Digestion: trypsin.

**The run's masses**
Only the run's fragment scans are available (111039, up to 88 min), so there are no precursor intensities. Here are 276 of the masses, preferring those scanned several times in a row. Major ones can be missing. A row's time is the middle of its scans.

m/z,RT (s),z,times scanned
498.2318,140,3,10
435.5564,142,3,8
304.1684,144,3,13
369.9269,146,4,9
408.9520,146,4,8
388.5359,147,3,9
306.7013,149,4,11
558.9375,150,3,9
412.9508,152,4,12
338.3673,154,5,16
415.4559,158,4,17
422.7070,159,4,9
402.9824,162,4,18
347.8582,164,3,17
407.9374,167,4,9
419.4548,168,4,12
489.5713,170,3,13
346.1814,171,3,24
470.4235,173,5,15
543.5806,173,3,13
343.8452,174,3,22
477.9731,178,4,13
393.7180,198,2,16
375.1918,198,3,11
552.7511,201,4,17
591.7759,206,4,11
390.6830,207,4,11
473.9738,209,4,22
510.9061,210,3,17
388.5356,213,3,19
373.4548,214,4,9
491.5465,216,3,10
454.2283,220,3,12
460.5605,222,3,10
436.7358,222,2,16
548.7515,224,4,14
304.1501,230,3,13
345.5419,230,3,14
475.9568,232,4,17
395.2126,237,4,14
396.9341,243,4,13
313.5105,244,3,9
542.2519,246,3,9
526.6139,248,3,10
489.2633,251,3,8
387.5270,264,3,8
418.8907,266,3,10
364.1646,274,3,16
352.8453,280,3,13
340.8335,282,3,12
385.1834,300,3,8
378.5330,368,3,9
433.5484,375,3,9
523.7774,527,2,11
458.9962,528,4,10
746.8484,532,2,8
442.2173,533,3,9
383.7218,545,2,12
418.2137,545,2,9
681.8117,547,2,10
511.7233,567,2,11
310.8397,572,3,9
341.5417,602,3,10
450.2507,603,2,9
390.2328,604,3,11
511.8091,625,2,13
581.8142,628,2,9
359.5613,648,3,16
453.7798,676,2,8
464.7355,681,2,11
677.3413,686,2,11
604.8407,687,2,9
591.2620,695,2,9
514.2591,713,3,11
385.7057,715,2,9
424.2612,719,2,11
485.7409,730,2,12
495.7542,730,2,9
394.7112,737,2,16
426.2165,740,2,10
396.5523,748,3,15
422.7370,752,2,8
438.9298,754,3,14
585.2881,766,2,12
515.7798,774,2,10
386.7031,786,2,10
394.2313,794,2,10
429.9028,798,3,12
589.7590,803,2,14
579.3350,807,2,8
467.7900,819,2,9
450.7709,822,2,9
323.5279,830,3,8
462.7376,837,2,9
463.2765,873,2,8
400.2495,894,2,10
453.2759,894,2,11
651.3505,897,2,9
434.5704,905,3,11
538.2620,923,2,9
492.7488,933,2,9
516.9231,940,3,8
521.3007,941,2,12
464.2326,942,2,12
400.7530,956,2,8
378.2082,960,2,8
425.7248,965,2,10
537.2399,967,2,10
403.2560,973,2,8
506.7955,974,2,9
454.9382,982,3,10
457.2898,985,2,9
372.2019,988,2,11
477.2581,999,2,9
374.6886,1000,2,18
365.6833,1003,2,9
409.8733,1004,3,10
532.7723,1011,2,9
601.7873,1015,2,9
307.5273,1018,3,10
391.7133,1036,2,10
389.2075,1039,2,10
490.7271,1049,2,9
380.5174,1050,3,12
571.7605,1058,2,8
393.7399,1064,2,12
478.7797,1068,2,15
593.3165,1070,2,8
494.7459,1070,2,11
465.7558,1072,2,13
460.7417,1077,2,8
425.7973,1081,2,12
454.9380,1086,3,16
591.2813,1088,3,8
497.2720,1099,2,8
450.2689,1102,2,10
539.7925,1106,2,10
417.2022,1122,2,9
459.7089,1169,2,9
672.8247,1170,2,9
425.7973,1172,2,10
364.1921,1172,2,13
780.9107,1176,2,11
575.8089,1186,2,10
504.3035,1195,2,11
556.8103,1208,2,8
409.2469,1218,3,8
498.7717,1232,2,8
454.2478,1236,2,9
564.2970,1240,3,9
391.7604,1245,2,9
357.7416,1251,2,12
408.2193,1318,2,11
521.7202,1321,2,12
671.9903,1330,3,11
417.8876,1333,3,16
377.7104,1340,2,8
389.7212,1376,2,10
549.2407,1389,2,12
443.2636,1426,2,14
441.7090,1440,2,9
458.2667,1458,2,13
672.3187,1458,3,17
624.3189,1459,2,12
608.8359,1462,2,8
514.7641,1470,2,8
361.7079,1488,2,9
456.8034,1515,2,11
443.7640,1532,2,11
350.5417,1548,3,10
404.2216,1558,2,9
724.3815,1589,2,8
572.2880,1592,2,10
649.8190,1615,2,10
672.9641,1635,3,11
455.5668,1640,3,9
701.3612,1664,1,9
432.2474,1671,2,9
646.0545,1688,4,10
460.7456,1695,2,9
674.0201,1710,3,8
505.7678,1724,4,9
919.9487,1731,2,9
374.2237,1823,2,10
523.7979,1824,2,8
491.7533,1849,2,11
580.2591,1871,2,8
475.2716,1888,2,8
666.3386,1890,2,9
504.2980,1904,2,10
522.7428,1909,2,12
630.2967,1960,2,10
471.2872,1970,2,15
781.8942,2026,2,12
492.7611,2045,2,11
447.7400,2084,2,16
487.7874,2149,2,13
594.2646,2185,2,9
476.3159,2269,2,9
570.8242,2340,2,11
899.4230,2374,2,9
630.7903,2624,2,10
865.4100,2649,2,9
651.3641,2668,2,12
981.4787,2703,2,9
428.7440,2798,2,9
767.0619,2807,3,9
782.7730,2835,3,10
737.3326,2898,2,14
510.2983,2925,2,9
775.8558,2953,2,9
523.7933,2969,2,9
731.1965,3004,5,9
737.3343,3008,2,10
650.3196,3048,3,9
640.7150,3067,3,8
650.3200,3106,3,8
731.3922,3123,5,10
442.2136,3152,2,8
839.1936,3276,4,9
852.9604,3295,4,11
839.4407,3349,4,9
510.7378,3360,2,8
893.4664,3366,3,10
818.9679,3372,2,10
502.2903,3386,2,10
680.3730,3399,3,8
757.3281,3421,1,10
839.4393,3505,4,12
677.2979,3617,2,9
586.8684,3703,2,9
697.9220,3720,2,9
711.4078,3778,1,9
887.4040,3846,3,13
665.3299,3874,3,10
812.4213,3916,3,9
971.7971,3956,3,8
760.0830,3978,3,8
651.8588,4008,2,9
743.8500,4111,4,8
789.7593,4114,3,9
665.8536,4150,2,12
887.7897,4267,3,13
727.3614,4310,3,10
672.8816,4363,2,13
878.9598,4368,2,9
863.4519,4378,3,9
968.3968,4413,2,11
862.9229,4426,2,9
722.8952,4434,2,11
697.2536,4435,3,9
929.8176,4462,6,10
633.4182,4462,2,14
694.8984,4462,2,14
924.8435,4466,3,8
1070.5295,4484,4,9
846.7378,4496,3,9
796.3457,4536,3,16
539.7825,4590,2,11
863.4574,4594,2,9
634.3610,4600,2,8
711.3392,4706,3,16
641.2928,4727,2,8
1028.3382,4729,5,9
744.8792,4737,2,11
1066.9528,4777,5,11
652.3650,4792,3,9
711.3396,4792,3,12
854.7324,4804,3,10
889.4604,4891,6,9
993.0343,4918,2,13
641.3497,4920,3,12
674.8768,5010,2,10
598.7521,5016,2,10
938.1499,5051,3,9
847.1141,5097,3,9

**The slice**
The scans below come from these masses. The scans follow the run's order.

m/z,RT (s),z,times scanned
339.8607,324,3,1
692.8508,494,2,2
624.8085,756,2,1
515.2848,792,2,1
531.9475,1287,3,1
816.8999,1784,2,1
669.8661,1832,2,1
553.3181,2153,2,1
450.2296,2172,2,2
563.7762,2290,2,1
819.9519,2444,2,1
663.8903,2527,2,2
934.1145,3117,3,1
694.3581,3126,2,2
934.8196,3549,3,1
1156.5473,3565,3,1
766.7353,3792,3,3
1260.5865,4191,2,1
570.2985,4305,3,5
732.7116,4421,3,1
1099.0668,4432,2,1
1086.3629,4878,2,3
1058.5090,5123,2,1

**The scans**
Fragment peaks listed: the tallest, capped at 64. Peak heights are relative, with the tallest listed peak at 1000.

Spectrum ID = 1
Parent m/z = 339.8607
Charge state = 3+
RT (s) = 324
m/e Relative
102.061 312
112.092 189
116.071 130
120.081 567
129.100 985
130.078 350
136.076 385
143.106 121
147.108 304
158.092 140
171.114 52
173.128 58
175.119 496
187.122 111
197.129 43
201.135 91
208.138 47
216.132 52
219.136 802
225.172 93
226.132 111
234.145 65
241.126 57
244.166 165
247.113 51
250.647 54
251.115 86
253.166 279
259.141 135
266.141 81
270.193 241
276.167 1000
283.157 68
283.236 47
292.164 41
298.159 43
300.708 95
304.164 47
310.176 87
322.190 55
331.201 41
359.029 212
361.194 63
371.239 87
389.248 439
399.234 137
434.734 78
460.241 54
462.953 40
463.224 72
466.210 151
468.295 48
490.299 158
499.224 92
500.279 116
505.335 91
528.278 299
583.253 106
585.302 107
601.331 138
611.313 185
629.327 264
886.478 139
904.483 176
Call: LREETITR
Confidence in the match: almost certain
Other candidates: none
Peak assignments: 175.119 -> y1, 276.167 -> y2, 389.248 -> y3, 490.299 -> y4, 310.176 -> y5++, 904.483 -> y7, 270.193 -> b2, 399.234 -> b3, 528.278 -> b4, 629.327 -> b5, 158.092 -> y1-NH3, 259.141 -> y2-NH3, 601.331 -> y5-H2O, 886.478 -> y7-H2O, 253.166 -> b2-NH3, 611.313 -> b5-H2O, 371.239 -> a3

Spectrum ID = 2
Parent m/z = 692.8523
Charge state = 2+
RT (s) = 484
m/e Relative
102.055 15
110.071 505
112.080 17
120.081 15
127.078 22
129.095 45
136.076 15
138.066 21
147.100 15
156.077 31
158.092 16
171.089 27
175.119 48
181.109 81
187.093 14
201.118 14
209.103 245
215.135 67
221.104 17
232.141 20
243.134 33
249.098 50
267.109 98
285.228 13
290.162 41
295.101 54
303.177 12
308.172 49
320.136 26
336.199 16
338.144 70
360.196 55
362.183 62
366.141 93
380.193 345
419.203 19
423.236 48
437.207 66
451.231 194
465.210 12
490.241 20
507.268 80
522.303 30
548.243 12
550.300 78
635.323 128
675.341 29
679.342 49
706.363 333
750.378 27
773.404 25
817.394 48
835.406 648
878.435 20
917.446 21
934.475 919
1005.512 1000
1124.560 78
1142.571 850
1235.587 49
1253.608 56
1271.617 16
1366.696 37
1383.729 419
Call: IEHAVEAQFGAGR
Confidence in the match: almost certain
Other candidates: none
Peak assignments: 175.119 -> y1, 232.141 -> y2, 303.177 -> y3, 360.196 -> y4, 507.268 -> y5, 635.323 -> y6, 706.363 -> y7, 835.406 -> y8, 934.475 -> y9, 1005.512 -> y10, 1142.571 -> y11, 1271.617 -> y12, 243.134 -> b2, 380.193 -> b3, 451.231 -> b4, 550.300 -> b5, 679.342 -> b6, 750.378 -> b7, 878.435 -> b8, 158.092 -> y1-NH3, 490.241 -> y5-NH3, 817.394 -> y8-H2O, 917.446 -> y9-NH3, 1124.560 -> y11-H2O, 1253.608 -> y12-H2O, 362.183 -> b3-H2O, 423.236 -> a4, 522.303 -> a5, 181.109 -> internal HA-CO, 209.103 -> internal HA, 249.098 -> internal EH-H2O, 267.109 -> internal EH, 308.172 -> internal HAV, 320.136 -> internal EHA-H2O, 338.144 -> internal EHA, 102.055 -> immonium E, 110.071 -> immonium H, 120.081 -> immonium F

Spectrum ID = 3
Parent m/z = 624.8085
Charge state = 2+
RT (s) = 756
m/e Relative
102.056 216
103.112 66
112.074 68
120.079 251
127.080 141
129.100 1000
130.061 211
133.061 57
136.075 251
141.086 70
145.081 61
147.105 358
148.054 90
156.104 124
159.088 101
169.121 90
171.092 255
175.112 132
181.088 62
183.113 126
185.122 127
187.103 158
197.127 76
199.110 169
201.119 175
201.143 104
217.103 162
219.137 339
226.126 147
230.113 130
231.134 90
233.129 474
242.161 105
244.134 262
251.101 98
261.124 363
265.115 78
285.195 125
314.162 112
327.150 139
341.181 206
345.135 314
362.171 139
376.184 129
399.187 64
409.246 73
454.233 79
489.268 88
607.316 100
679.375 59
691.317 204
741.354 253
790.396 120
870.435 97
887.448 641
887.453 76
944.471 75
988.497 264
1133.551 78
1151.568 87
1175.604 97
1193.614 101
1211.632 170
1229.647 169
Call: PYTPVSDINDK
Confidence in the match: almost certain
Other candidates: none
Peak assignments: 376.184 -> y3, 489.268 -> y4, 790.396 -> y7, 887.448 -> y8, 988.497 -> y9, 1151.568 -> y10, 261.124 -> b2, 362.171 -> b3, 1133.551 -> y10-H2O, 233.129 -> a2, 399.187 -> internal PVSD, 136.075 -> immonium Y

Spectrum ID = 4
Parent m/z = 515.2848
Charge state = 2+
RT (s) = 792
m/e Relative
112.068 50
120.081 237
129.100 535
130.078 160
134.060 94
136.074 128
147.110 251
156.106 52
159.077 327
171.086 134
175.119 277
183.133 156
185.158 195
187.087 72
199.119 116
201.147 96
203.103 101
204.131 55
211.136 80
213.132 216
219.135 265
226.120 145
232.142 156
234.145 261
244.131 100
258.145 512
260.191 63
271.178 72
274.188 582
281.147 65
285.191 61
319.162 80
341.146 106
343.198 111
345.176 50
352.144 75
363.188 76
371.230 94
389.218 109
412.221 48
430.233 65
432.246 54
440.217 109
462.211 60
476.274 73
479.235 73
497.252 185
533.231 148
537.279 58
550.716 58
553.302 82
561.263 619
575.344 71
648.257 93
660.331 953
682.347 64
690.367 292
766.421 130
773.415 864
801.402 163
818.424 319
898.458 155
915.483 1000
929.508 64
Call: LPQDVIESK at M+1
Confidence in the match: almost certain
Other candidates: none
Peak assignments: 234.145 -> y2, 363.188 -> y3, 476.274 -> y4, 575.344 -> y5, 690.367 -> y6, 818.424 -> y7, 915.483 -> y8, 553.302 -> b5, 345.176 -> y3-H2O, 801.402 -> y7-NH3, 898.458 -> y8-NH3, 341.146 -> internal PQD, 440.217 -> internal PQDV, 682.347 -> internal PQDVIE

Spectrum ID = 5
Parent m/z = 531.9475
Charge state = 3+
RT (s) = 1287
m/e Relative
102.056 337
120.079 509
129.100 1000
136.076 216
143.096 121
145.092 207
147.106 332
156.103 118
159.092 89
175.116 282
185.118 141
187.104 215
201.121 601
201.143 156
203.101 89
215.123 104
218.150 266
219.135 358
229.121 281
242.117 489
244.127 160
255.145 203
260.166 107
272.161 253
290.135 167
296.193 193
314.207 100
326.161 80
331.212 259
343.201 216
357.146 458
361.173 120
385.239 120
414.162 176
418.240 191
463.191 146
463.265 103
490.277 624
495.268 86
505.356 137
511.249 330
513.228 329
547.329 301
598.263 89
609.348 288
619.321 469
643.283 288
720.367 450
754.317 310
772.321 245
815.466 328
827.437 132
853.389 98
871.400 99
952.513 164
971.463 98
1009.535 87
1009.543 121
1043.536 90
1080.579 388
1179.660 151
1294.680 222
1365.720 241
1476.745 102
Call: VEADVAGHGQ(deam)EVLIR
Confidence in the match: more likely than not
Other candidates: none
Peak assignments: 175.116 -> y1, 201.143 -> y3++, 815.466 -> y7, 952.513 -> y8, 1009.543 -> y9, 1080.579 -> y10, 1179.660 -> y11, 1294.680 -> y12, 1365.720 -> y13, 229.121 -> b2, 1476.745 -> y14-H2O, 201.121 -> a2, 272.161 -> a3, 102.056 -> immonium E

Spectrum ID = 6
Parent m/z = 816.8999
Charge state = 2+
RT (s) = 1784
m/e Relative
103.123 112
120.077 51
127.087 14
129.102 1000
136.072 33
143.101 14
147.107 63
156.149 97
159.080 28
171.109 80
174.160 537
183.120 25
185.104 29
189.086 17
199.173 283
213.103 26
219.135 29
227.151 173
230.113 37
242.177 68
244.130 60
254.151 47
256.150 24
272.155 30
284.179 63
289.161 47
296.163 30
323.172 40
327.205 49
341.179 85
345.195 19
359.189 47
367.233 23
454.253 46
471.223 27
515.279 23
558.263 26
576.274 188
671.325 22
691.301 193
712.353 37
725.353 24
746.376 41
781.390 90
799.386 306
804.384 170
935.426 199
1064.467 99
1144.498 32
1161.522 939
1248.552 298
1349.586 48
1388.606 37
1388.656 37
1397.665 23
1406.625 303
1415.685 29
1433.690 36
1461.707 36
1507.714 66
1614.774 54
Call: ILGTSPEMIDSAENR
Confidence in the match: almost certain
Other candidates: none
Peak assignments: 289.161 -> y2, 576.274 -> y5, 691.301 -> y6, 804.384 -> y7, 935.426 -> y8, 1064.467 -> y9, 1161.522 -> y10, 1248.552 -> y11, 1406.625 -> y13, 558.263 -> y5-H2O, 1144.498 -> y10-NH3, 1388.606 -> y13-H2O, 367.233 -> b4-H2O

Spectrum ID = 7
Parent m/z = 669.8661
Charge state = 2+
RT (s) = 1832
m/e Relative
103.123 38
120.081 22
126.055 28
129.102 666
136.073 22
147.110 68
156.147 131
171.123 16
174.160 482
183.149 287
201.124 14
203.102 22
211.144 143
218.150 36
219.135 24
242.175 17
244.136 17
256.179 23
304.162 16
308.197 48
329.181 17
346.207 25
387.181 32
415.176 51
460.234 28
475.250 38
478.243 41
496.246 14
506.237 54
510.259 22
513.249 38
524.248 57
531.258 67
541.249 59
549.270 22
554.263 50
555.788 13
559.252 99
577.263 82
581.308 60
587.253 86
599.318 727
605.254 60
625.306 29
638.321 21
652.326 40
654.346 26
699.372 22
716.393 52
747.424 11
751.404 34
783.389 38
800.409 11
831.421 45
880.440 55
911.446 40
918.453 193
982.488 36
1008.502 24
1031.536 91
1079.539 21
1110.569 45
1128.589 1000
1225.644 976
Call: LPPLSDQLEQAK
Confidence in the match: almost certain
Other candidates: none
Peak assignments: 147.110 -> y1, 218.150 -> y2, 346.207 -> y3, 475.250 -> y4, 716.393 -> y6, 831.421 -> y7, 918.453 -> y8, 1031.536 -> y9, 1128.589 -> y10, 1225.644 -> y11, 211.144 -> b2, 308.197 -> b3, 751.404 -> b7, 129.102 -> y1-H2O, 201.124 -> y2-NH3, 329.181 -> y3-NH3, 699.372 -> y6-NH3, 1110.569 -> y10-H2O, 555.788 -> y10-H2O++, 183.149 -> a2, 510.259 -> internal PPLSD, 654.346 -> internal PLSDQL

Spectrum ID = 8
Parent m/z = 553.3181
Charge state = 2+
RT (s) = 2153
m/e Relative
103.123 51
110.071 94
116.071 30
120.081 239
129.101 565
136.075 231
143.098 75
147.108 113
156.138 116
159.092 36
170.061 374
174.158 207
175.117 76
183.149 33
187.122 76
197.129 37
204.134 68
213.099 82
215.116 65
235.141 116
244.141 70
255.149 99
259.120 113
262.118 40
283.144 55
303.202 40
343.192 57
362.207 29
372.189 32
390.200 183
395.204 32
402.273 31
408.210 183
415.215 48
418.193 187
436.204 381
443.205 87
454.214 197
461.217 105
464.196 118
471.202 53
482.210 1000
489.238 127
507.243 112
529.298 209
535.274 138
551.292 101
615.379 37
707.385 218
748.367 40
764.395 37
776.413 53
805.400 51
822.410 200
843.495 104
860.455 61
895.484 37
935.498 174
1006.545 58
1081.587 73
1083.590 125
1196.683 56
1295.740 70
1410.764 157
Call: VYDLNVVVGK
Confidence in the match: highly likely
Other candidates: none
Peak assignments: 204.134 -> y2, 303.202 -> y3, 402.273 -> y4, 615.379 -> y6, 843.495 -> y8, 1006.545 -> y9, 129.101 -> y1-H2O, 235.141 -> a2, 136.075 -> immonium Y

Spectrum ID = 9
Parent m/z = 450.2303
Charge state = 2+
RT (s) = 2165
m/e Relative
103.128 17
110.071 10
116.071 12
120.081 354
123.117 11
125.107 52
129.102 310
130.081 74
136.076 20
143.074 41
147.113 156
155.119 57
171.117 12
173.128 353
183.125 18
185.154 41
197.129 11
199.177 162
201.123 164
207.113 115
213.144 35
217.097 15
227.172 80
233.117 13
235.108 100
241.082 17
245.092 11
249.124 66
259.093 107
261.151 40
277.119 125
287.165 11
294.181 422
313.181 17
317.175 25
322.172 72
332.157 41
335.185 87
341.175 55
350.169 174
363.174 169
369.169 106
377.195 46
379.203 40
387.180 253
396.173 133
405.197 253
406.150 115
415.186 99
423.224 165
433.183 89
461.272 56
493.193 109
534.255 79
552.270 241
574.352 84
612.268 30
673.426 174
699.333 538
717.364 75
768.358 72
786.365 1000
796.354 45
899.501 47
Call: LSFEEFK
Confidence in the match: almost certain
Other candidates: none
Peak assignments: 147.113 -> y1, 294.181 -> y2, 423.224 -> y3, 552.270 -> y4, 699.333 -> y5, 350.169 -> y5++, 786.365 -> y6, 201.123 -> b2, 129.102 -> y1-H2O, 534.255 -> y4-H2O, 768.358 -> y6-H2O, 173.128 -> a2, 207.113 -> internal SF-CO, 217.097 -> internal SF-H2O, 235.108 -> internal SF, 241.082 -> internal EE-H2O, 249.124 -> internal FE-CO, 259.093 -> internal EE, 277.119 -> internal FE, 493.193 -> internal SFEE, 120.081 -> immonium F

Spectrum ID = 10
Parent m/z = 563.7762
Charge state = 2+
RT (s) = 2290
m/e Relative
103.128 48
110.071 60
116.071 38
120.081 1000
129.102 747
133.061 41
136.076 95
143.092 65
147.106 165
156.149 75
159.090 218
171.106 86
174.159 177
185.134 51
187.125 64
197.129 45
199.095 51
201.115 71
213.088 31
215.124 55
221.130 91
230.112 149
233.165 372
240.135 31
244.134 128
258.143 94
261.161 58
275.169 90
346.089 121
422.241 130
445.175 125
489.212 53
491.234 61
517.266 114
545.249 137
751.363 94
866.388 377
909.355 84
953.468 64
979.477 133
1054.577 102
Call: FLDDDVFQK
Confidence in the match: highly likely
Other candidates: none
Peak assignments: 275.169 -> y2, 422.241 -> y3, 751.363 -> y6, 866.388 -> y7, 979.477 -> y8, 261.161 -> b2, 129.102 -> y1-H2O, 258.143 -> y2-NH3, 233.165 -> a2, 346.089 -> internal DDD, 120.081 -> immonium F

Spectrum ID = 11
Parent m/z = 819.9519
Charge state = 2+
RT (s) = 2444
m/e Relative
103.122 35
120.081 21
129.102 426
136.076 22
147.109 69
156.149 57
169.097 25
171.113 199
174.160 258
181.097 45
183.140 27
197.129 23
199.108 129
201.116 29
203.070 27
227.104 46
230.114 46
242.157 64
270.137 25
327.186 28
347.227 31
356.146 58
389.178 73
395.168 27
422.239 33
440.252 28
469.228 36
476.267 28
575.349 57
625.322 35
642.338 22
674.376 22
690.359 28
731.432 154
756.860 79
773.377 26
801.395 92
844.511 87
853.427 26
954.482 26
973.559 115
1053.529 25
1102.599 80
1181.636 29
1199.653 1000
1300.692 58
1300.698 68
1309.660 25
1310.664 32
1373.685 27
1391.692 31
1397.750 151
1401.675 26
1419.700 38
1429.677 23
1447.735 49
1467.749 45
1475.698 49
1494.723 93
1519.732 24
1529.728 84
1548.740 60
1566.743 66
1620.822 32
Call: LGAPTPEEIGVVETVK
Confidence in the match: almost certain
Other candidates: none
Peak assignments: 347.227 -> y3, 476.267 -> y4, 575.349 -> y5, 731.432 -> y7, 844.511 -> y8, 973.559 -> y9, 1102.599 -> y10, 1199.653 -> y11, 1300.698 -> y12, 1397.750 -> y13, 171.113 -> b2, 440.252 -> b5, 129.102 -> y1-H2O, 1181.636 -> y11-H2O, 642.338 -> y12-NH3++, 422.239 -> b5-H2O, 169.097 -> internal AP, 181.097 -> internal PT-H2O, 199.108 -> internal PT, 227.104 -> internal PE, 356.146 -> internal PEE, 469.228 -> internal PEEI, 625.322 -> internal PEEIGV

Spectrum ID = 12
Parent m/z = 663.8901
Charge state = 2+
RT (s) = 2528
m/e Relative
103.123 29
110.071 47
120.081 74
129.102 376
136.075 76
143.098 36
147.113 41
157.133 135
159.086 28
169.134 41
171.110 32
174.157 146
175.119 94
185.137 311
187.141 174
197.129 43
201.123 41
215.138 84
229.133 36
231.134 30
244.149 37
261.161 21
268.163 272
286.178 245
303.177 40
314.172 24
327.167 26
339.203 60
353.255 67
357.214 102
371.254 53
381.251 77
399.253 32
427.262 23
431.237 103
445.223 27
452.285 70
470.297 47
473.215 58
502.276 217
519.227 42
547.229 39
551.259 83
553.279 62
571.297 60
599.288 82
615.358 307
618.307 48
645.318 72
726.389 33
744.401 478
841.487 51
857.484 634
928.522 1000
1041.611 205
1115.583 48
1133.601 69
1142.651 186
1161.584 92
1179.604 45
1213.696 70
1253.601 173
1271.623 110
Call: IATIALEIAQQR
Confidence in the match: almost certain
Other candidates: none
Peak assignments: 175.119 -> y1, 303.177 -> y2, 431.237 -> y3, 502.276 -> y4, 615.358 -> y5, 744.401 -> y6, 857.484 -> y7, 928.522 -> y8, 1041.611 -> y9, 1142.651 -> y10, 1213.696 -> y11, 286.178 -> b3, 470.297 -> b5, 726.389 -> y6-H2O, 268.163 -> b3-H2O, 381.251 -> b4-H2O, 452.285 -> b5-H2O, 157.133 -> a2, 197.129 -> internal TI-H2O, 215.138 -> internal TI, 314.172 -> internal ALE, 357.214 -> internal ATIA

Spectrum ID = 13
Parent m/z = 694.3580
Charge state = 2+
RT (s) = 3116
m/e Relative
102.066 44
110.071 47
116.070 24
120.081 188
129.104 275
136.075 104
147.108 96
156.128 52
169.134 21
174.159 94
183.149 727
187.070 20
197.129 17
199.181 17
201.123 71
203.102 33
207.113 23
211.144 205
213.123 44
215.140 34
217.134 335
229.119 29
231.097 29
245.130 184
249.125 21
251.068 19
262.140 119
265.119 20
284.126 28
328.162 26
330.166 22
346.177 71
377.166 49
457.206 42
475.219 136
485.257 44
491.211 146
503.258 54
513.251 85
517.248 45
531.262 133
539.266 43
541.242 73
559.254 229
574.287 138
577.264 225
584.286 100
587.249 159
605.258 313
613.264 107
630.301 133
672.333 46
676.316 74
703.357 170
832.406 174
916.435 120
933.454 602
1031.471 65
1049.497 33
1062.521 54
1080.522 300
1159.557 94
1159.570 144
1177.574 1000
Call: PLPFTEVLNDDK
Confidence in the match: almost certain
Other candidates: none
Peak assignments: 262.140 -> y2, 377.166 -> y3, 491.211 -> y4, 703.357 -> y6, 832.406 -> y7, 933.454 -> y8, 1080.522 -> y9, 1177.574 -> y10, 211.144 -> b2, 129.104 -> y1-H2O, 916.435 -> y8-NH3, 1062.521 -> y9-H2O, 1159.557 -> y10-H2O, 183.149 -> a2, 201.123 -> internal EV-CO, 203.102 -> internal TE-CO, 217.134 -> internal PF-CO, 229.119 -> internal EV, 231.097 -> internal TE, 245.130 -> internal PF, 249.125 -> internal FT, 330.166 -> internal TEV, 346.177 -> internal PFT, 475.219 -> internal PFTE, 574.287 -> internal PFTEV, 120.081 -> immonium F

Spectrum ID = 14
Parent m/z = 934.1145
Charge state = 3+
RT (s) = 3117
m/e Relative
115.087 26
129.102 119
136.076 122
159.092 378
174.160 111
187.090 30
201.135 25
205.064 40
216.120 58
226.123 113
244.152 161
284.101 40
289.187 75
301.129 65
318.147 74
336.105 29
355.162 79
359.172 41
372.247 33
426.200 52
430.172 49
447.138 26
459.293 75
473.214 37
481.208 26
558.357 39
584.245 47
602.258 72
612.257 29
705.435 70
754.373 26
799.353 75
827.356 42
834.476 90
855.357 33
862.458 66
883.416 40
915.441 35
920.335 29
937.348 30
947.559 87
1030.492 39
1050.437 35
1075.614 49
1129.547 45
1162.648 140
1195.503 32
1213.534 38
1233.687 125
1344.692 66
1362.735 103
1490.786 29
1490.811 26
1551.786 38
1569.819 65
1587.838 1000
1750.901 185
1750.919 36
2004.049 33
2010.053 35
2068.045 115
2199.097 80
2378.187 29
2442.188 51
Call: TAWNEMGM(ox)LYPQEASQLEFVSKPK
Confidence in the match: more likely than not
Other candidates: TAWNEM(ox)GMLYPQEASQLEFVSKPK (less likely)
Localization is not certain.
Peak assignments for the first candidate: 459.293 -> y4, 558.357 -> y5, 705.435 -> y6, 834.476 -> y7, 947.559 -> y8, 1075.614 -> y9, 1162.648 -> y10, 1233.687 -> y11, 1362.735 -> y12, 1490.786 -> y13, 1587.838 -> y14, 1750.901 -> y15, 2068.045 -> y18, 2199.097 -> y19, 2442.188 -> y21, 359.172 -> b3, 473.214 -> b4, 602.258 -> b5, 937.348 -> b8, 1050.437 -> b9, 129.102 -> y1-H2O, 1569.819 -> y14-H2O, 2004.049 -> y18-CH4SO, 2378.187 -> y21-CH4SO, 584.245 -> b5-H2O, 920.335 -> b8-NH3, 1195.503 -> b10-H2O, 205.064 -> internal GM(ox), 301.129 -> internal WN, 318.147 -> internal GM(ox)L, 336.105 -> internal MGM(ox), 355.162 -> internal PQE, 426.200 -> internal PQEA, 430.172 -> internal WNE, 481.208 -> internal GM(ox)LY, 136.076 -> immonium Y, 159.092 -> immonium W

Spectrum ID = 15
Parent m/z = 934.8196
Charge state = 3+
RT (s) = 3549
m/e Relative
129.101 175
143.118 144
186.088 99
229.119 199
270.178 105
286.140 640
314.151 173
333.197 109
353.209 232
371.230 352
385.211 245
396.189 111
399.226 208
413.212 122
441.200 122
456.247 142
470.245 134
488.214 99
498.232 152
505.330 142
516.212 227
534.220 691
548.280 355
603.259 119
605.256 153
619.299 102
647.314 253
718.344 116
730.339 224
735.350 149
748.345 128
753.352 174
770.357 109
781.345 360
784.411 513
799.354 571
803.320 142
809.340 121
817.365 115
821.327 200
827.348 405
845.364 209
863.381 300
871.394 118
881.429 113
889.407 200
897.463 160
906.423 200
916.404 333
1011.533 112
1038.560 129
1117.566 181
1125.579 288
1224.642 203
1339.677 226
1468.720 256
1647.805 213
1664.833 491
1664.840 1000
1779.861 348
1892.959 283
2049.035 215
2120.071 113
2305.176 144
Call: LDGIVANAGVLDPVEDVNNIHVSQWK
Confidence in the match: almost certain
Other candidates: none
Peak assignments: 333.197 -> y2, 548.280 -> y4, 784.411 -> y6, 1011.533 -> y8, 1125.579 -> y9, 1224.642 -> y10, 1339.677 -> y11, 1468.720 -> y12, 1664.840 -> y14, 1779.861 -> y15, 1892.959 -> y16, 2049.035 -> y18, 2120.071 -> y19, 1117.566 -> y20++, 2305.176 -> y21, 229.119 -> b2, 286.140 -> b3, 399.226 -> b4, 129.101 -> y1-H2O, 1647.805 -> y14-NH3, 881.429 -> y15-H2O++, 371.230 -> a4, 385.211 -> internal DGIV, 441.200 -> internal DPVE

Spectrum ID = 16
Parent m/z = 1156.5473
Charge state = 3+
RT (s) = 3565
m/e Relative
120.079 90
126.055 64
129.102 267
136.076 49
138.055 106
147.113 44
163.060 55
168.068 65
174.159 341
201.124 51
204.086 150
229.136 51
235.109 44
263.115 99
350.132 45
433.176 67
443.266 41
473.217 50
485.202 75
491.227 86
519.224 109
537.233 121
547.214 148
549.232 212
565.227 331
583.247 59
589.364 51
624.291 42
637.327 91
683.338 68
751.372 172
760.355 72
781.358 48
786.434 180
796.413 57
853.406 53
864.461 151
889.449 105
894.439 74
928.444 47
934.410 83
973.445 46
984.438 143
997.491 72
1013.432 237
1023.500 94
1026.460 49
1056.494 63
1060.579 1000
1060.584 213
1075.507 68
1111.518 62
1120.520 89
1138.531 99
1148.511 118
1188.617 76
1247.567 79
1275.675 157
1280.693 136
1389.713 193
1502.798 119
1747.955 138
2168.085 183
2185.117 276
Call: no peptide assigned

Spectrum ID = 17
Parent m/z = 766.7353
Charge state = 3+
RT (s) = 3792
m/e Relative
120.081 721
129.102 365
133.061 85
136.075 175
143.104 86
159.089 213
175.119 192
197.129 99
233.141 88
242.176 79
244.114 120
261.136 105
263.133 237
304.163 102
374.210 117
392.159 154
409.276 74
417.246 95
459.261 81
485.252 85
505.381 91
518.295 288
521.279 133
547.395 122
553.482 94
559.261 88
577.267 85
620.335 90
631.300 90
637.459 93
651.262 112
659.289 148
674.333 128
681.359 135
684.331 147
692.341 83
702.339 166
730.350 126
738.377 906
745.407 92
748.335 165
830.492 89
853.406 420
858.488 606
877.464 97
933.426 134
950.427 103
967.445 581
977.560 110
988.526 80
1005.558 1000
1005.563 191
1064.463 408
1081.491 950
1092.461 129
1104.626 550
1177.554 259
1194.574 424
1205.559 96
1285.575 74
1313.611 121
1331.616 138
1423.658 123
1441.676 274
Call: WGLKPYLFVLNNDGYTIER
Confidence in the match: almost certain
Other candidates: none
Peak assignments: 175.119 -> y1, 304.163 -> y2, 417.246 -> y3, 518.295 -> y4, 681.359 -> y5, 738.377 -> y6, 853.406 -> y7, 967.445 -> y8, 1081.491 -> y9, 1194.574 -> y10, 745.407 -> b6, 858.488 -> b7, 1005.558 -> b8, 1104.626 -> b9, 950.427 -> y8-NH3, 1064.463 -> y9-NH3, 1177.554 -> y10-NH3, 988.526 -> b8-NH3, 830.492 -> a7, 977.560 -> a8, 374.210 -> internal PYL, 521.279 -> internal PYLF, 120.081 -> immonium F, 136.075 -> immonium Y

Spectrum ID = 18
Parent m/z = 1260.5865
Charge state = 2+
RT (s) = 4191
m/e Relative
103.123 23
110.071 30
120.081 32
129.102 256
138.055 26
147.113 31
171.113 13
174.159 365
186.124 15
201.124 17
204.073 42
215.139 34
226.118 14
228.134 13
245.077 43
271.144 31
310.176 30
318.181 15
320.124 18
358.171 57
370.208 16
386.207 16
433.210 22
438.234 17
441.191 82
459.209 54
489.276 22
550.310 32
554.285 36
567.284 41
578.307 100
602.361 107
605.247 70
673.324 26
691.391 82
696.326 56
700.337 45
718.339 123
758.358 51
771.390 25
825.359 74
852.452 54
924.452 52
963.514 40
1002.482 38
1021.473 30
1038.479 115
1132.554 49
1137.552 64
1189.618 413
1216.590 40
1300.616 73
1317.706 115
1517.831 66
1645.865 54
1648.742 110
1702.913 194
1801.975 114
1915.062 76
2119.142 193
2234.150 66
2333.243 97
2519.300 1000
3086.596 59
Call: DELTLEGIGQYYVNVEEEQYK at M+1
Confidence in the match: more likely than not
Other candidates: DELTLEGIGQ(deam)YYVNVEEEQYK (less likely)
Either deamidation, or the instrument picked a heavier isotope.
Peak assignments for the first candidate: 147.113 -> y1, 310.176 -> y2, 438.234 -> y3, 567.284 -> y4, 696.326 -> y5, 825.359 -> y6, 1038.479 -> y8, 1137.552 -> y9, 1300.616 -> y10, 1648.742 -> y13, 245.077 -> b2, 459.209 -> b4, 758.358 -> b7, 129.102 -> y1-H2O, 441.191 -> b4-H2O, 554.285 -> b5-H2O

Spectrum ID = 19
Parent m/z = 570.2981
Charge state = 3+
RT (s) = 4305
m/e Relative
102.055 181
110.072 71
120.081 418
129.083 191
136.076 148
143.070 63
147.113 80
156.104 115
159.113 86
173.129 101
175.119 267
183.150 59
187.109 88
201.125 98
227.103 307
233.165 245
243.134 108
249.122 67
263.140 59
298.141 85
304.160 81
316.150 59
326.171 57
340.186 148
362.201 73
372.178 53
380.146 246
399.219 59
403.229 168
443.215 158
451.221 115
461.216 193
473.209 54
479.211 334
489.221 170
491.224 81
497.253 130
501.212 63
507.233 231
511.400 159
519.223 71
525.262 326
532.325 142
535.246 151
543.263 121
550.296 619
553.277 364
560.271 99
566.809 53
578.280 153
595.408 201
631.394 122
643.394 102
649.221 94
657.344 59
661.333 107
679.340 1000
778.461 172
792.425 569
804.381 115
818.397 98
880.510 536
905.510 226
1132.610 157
Call: VSEYVPEIIEFVER
Confidence in the match: almost certain
Other candidates: none
Peak assignments: 175.119 -> y1, 304.160 -> y2, 403.229 -> y3, 550.296 -> y4, 679.340 -> y5, 792.425 -> y6, 905.510 -> y7, 187.109 -> b2, 316.150 -> b3, 479.211 -> b4, 578.280 -> b5, 804.381 -> b7, 661.333 -> y5-H2O, 298.141 -> b3-H2O, 560.271 -> b5-H2O, 159.113 -> a2, 451.221 -> a4, 227.103 -> internal PE, 243.134 -> internal EI, 263.140 -> internal YV, 326.171 -> internal VPE, 340.186 -> internal PEI, 380.146 -> internal SEY, 102.055 -> immonium E, 120.081 -> immonium F, 136.076 -> immonium Y

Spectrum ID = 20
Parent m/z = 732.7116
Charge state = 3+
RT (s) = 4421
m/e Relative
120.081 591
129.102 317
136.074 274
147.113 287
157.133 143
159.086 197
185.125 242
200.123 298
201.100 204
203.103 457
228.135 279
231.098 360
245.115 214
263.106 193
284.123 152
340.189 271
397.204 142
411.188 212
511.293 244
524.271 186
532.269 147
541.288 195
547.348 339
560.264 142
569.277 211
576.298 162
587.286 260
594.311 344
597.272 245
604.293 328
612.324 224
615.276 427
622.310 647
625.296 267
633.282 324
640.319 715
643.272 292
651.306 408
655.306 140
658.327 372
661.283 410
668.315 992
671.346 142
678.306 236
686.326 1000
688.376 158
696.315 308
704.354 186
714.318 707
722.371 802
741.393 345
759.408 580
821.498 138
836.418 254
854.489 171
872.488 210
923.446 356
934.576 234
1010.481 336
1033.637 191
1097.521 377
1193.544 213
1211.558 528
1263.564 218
Call: QVEALFALLNSSSNPTETFK
Confidence in the match: almost certain
Other candidates: none
Peak assignments: 147.113 -> y1, 524.271 -> y4, 722.371 -> y6, 836.418 -> y7, 923.446 -> y8, 1010.481 -> y9, 1097.521 -> y10, 1211.558 -> y11, 228.135 -> b2, 541.288 -> b5, 688.376 -> b6, 759.408 -> b7, 872.488 -> b8, 129.102 -> y1-H2O, 704.354 -> y6-H2O, 1193.544 -> y11-H2O, 597.272 -> y11-H2O++, 411.188 -> b4-NH3, 671.346 -> b6-NH3, 741.393 -> b7-H2O, 854.489 -> b8-H2O, 120.081 -> immonium F

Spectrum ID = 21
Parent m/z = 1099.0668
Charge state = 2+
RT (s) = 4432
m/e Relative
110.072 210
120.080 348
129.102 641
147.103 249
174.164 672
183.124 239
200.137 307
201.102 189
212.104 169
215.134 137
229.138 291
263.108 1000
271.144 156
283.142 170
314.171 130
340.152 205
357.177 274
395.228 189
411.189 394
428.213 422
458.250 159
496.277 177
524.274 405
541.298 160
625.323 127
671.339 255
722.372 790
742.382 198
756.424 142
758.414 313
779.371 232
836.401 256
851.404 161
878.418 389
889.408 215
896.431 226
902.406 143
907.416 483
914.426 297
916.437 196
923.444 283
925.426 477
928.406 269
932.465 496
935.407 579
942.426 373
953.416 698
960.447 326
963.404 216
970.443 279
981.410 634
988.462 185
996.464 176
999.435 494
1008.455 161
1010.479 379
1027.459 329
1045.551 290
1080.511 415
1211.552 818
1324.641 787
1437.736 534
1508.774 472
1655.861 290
Call: QVEALFALLNSSSNPTETFK at M+1
Confidence in the match: almost certain
Other candidates: none
Peak assignments: 395.228 -> y3, 524.274 -> y4, 625.323 -> y5, 722.372 -> y6, 836.401 -> y7, 923.444 -> y8, 1010.479 -> y9, 1211.552 -> y11, 1324.641 -> y12, 1437.736 -> y13, 1508.774 -> y14, 357.177 -> b3, 428.213 -> b4, 541.298 -> b5, 129.102 -> y1-H2O, 340.152 -> b3-NH3, 411.189 -> b4-NH3, 671.339 -> b6-NH3, 742.382 -> b7-NH3, 200.137 -> a2, 314.171 -> internal EAL, 120.080 -> immonium F

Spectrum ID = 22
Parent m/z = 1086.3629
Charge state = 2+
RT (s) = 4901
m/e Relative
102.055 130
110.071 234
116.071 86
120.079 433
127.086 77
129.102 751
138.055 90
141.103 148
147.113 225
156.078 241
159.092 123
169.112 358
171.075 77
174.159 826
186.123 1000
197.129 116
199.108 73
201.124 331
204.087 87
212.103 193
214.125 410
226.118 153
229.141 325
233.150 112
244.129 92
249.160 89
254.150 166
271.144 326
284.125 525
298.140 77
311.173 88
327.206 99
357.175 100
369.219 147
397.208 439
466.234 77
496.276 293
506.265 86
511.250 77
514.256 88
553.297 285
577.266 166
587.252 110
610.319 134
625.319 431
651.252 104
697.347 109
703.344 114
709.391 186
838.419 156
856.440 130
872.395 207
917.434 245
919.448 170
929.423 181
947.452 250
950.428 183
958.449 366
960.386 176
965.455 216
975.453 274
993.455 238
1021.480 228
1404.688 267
Call: no peptide assigned

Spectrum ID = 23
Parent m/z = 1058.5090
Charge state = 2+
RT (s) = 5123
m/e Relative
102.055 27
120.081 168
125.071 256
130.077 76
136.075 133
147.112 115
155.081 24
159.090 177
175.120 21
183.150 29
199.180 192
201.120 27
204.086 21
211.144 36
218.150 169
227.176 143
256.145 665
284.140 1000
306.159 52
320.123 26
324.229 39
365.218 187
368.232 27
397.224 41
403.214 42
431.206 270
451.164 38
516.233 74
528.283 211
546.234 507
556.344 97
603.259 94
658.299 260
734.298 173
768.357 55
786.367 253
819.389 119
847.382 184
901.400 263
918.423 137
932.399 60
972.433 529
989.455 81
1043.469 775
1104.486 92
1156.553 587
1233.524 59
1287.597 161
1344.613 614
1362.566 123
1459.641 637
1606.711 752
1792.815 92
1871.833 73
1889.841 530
Call: LLPWFDGMLAADEEYFAK
Confidence in the match: almost certain
Other candidates: none
Peak assignments: 147.112 -> y1, 218.150 -> y2, 365.218 -> y3, 528.283 -> y4, 786.367 -> y6, 901.400 -> y7, 972.433 -> y8, 1043.469 -> y9, 1156.553 -> y10, 1287.597 -> y11, 1344.613 -> y12, 1459.641 -> y13, 1606.711 -> y14, 1889.841 -> y16, 227.176 -> b2, 324.229 -> b3, 768.357 -> y6-H2O, 1871.833 -> y16-H2O, 199.180 -> a2, 183.150 -> internal LP-CO, 211.144 -> internal LP, 256.145 -> internal PW-CO, 284.140 -> internal PW, 320.123 -> internal FDG, 397.224 -> internal LPW, 431.206 -> internal PWF, 451.164 -> internal FDGM, 546.234 -> internal PWFD, 603.259 -> internal PWFDG, 734.298 -> internal PWFDGM, 102.055 -> immonium E, 120.081 -> immonium F, 136.075 -> immonium Y, 159.090 -> immonium W

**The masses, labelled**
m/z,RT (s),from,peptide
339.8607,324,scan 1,LREETITR
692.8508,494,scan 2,IEHAVEAQFGAGR
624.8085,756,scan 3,PYTPVSDINDK
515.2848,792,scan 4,LPQDVIESK at M+1
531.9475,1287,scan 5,VEADVAGHGQ(deam)EVLIR (uncertain)
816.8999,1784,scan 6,ILGTSPEMIDSAENR
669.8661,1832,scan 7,LPPLSDQLEQAK
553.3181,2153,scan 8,VYDLNVVVGK
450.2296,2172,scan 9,LSFEEFK
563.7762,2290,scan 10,FLDDDVFQK
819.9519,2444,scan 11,LGAPTPEEIGVVETVK
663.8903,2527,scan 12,IATIALEIAQQR
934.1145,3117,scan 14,TAWNEMGM(ox)LYPQEASQLEFVSKPK (site uncertain)
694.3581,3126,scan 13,PLPFTEVLNDDK
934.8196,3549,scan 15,LDGIVANAGVLDPVEDVNNIHVSQWK
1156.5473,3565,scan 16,unknown
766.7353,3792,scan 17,WGLKPYLFVLNNDGYTIER
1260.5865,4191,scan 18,DELTLEGIGQYYVNVEEEQYK at M+1 (uncertain)
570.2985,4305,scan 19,VSEYVPEIIEFVER
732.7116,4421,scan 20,QVEALFALLNSSSNPTETFK
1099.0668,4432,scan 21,QVEALFALLNSSSNPTETFK at M+1
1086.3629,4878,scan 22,unknown
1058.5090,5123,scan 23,LLPWFDGMLAADEEYFAK